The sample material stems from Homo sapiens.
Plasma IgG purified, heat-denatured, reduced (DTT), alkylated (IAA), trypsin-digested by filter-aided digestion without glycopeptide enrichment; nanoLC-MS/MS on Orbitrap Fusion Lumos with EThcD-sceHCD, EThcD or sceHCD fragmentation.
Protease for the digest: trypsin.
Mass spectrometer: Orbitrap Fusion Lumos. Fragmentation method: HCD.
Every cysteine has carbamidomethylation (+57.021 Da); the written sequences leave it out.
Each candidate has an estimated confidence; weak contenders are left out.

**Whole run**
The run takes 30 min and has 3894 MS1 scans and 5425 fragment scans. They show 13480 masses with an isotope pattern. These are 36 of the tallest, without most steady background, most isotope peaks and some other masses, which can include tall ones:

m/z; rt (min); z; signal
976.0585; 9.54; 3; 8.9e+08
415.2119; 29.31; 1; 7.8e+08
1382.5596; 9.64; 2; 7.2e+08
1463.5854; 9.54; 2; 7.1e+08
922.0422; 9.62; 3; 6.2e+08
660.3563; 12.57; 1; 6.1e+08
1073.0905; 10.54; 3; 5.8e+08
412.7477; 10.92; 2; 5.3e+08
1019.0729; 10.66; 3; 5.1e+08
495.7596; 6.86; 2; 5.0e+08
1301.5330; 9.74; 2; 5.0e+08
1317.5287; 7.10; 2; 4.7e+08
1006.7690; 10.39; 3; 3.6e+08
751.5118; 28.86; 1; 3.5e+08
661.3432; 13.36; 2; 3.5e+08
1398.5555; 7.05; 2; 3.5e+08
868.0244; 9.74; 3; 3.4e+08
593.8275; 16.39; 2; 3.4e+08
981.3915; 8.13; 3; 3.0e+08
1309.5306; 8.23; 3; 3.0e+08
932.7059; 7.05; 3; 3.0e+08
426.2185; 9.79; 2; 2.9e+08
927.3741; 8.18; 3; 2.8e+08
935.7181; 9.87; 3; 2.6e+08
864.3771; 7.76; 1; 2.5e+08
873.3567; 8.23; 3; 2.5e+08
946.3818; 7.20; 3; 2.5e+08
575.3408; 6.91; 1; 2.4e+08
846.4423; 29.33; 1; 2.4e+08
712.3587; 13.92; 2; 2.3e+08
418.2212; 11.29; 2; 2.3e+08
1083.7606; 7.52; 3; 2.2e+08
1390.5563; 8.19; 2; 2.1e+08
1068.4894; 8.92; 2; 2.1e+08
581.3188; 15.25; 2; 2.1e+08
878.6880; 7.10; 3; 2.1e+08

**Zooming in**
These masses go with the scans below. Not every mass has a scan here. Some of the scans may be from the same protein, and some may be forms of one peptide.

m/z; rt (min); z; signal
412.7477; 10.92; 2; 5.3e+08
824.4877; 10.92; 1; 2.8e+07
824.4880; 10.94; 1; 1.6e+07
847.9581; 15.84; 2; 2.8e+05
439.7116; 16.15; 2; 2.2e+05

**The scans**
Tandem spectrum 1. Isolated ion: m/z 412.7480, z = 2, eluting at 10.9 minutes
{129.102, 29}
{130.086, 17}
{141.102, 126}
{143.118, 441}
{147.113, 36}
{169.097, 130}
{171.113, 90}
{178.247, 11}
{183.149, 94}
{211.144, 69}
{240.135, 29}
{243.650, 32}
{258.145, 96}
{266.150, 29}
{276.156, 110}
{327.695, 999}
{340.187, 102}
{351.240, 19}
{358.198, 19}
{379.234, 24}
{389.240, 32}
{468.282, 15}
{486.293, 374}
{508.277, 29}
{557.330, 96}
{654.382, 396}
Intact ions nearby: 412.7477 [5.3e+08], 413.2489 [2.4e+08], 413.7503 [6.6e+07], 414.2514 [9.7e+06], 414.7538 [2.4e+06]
Explained peaks:
mz,ion
147.113,y_1
276.156,y_2
389.240,y_3
486.293,y_4
243.650,y_4 2+
557.330,y_5
654.382,y_6
327.695,y_6 2+
171.113,b_2
129.102,y_1-H2O
130.086,y_1-NH3
258.145,y_2-H2O
468.282,y_4-H2O
143.118,a_2
141.102,int(PA-CO)
169.097,int(PA)
183.149,int(LP-CO)
211.144,int(LP)
266.150,int(PAP)
340.187,int(PIE)
379.234,int(LPAP)
508.277,int(PAPIE)
Proposed peptide: GLPAPIEK
Match confidence: 0.99

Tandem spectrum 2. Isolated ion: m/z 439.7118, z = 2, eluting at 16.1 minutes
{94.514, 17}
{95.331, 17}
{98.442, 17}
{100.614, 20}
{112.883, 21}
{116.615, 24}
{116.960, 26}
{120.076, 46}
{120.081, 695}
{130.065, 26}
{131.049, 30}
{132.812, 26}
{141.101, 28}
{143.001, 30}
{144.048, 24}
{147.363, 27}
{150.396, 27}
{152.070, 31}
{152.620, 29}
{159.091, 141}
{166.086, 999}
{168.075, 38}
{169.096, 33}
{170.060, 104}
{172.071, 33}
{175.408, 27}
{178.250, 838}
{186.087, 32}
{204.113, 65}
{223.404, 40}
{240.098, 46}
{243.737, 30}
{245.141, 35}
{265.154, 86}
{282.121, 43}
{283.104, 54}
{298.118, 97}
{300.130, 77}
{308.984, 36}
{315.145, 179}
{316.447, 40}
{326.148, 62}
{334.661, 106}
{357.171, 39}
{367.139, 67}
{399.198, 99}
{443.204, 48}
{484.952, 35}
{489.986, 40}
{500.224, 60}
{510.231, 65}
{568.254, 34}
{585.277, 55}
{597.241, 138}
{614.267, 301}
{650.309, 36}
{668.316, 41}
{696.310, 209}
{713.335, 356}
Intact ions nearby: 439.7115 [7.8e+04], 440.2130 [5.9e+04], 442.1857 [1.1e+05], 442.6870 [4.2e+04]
Explained peaks:
mz,ion
166.086,y_1
265.154,y_2
315.145,b_2
443.204,b_3
500.224,b_4
614.267,b_5
713.335,b_6
298.118,b_2-NH3
597.241,b_5-NH3
696.310,b_6-NH3
172.071,int(GN)
186.087,int(QG)
300.130,int(QGN)
399.198,int(QGNV)
120.081,Imm-F
159.091,Imm-W
Proposed peptide: WQQGNVF
Match confidence: 0.95

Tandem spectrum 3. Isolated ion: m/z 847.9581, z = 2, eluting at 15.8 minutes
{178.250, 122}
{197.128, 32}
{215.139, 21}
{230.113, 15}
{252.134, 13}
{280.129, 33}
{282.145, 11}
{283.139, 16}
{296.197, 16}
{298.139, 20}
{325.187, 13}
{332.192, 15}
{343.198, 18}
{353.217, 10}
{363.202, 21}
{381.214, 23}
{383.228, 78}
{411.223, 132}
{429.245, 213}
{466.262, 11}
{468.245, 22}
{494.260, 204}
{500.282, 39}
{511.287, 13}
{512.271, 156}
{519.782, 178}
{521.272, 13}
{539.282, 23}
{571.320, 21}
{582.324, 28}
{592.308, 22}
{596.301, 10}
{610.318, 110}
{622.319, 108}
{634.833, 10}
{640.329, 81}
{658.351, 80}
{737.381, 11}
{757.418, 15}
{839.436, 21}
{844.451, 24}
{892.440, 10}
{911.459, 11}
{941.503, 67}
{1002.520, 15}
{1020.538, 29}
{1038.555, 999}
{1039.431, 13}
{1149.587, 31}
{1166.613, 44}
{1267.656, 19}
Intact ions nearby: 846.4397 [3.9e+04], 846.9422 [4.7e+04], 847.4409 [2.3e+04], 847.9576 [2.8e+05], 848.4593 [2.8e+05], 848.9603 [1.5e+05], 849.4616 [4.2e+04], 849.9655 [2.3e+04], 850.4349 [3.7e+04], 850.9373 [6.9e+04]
Explained peaks:
mz,ion
332.192,y_3
429.245,y_4
500.282,y_5
571.320,y_6
658.351,y_7
757.418,y_8
844.451,y_9
941.503,y_10
1038.555,y_11
519.782,y_11 2+
1166.613,y_12
1267.656,y_13
1149.587,y_12-NH3
298.139,b_3-NH3
411.223,b_4-NH3
511.287,b_5-H2O
512.271,b_5-NH3
640.329,b_6-NH3
737.381,b_7-NH3
1020.538,b_10-NH3
839.436,p-NH3 2+
197.128,int(LT-H2O)
215.139,int(LT)
230.113,int(TQ)
282.145,int(PPS)
283.139,int(PGQ)
325.187,int(LTQ-H2O)
343.198,int(LTQ)
381.214,int(PPSV)
468.245,int(PPSVS)
539.282,int(PPSVSA)
Proposed peptide: QSVLTQPPSVSAAPGQK
Match confidence: 0.99

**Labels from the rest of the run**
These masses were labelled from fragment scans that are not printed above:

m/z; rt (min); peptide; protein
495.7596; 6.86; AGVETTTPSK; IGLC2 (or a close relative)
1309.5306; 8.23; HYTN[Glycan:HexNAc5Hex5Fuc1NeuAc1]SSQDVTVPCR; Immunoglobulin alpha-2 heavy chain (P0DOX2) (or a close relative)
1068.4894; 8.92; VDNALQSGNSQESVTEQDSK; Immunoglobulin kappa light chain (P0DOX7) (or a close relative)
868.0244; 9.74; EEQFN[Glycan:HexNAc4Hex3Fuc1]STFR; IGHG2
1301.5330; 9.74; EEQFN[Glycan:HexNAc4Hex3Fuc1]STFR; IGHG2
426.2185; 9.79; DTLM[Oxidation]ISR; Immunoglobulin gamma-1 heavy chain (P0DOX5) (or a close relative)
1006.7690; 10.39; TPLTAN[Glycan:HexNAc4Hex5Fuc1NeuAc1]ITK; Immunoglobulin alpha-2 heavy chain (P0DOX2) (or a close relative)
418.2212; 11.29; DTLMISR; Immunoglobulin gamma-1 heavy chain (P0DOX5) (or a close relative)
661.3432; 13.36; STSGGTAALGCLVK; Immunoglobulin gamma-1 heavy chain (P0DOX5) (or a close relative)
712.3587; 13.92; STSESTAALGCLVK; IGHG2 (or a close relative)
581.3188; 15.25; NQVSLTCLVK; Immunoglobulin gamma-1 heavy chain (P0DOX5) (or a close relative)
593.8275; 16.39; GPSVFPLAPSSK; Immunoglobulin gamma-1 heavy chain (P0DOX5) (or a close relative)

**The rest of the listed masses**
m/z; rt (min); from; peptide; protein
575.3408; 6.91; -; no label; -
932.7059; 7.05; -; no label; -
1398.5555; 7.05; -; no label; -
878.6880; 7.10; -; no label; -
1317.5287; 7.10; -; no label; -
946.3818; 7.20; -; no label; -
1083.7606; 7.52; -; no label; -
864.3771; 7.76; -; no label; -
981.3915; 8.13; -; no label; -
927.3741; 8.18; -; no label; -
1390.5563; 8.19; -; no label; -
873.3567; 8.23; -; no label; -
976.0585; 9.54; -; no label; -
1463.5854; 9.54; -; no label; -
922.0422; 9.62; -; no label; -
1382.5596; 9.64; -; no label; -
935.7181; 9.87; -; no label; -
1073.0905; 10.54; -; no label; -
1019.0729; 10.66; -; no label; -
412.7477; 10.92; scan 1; GLPAPIEK; IGHG2 (or a close relative)
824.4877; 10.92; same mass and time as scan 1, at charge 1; GLPAPIEK; IGHG2 (or a close relative)
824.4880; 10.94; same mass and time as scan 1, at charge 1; GLPAPIEK; IGHG2 (or a close relative)
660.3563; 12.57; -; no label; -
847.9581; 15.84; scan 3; QSVLTQPPSVSAAPGQK; IGLV1-51
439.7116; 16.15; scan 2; WQQGNVF; Immunoglobulin gamma-1 heavy chain (P0DOX5) (or a close relative)
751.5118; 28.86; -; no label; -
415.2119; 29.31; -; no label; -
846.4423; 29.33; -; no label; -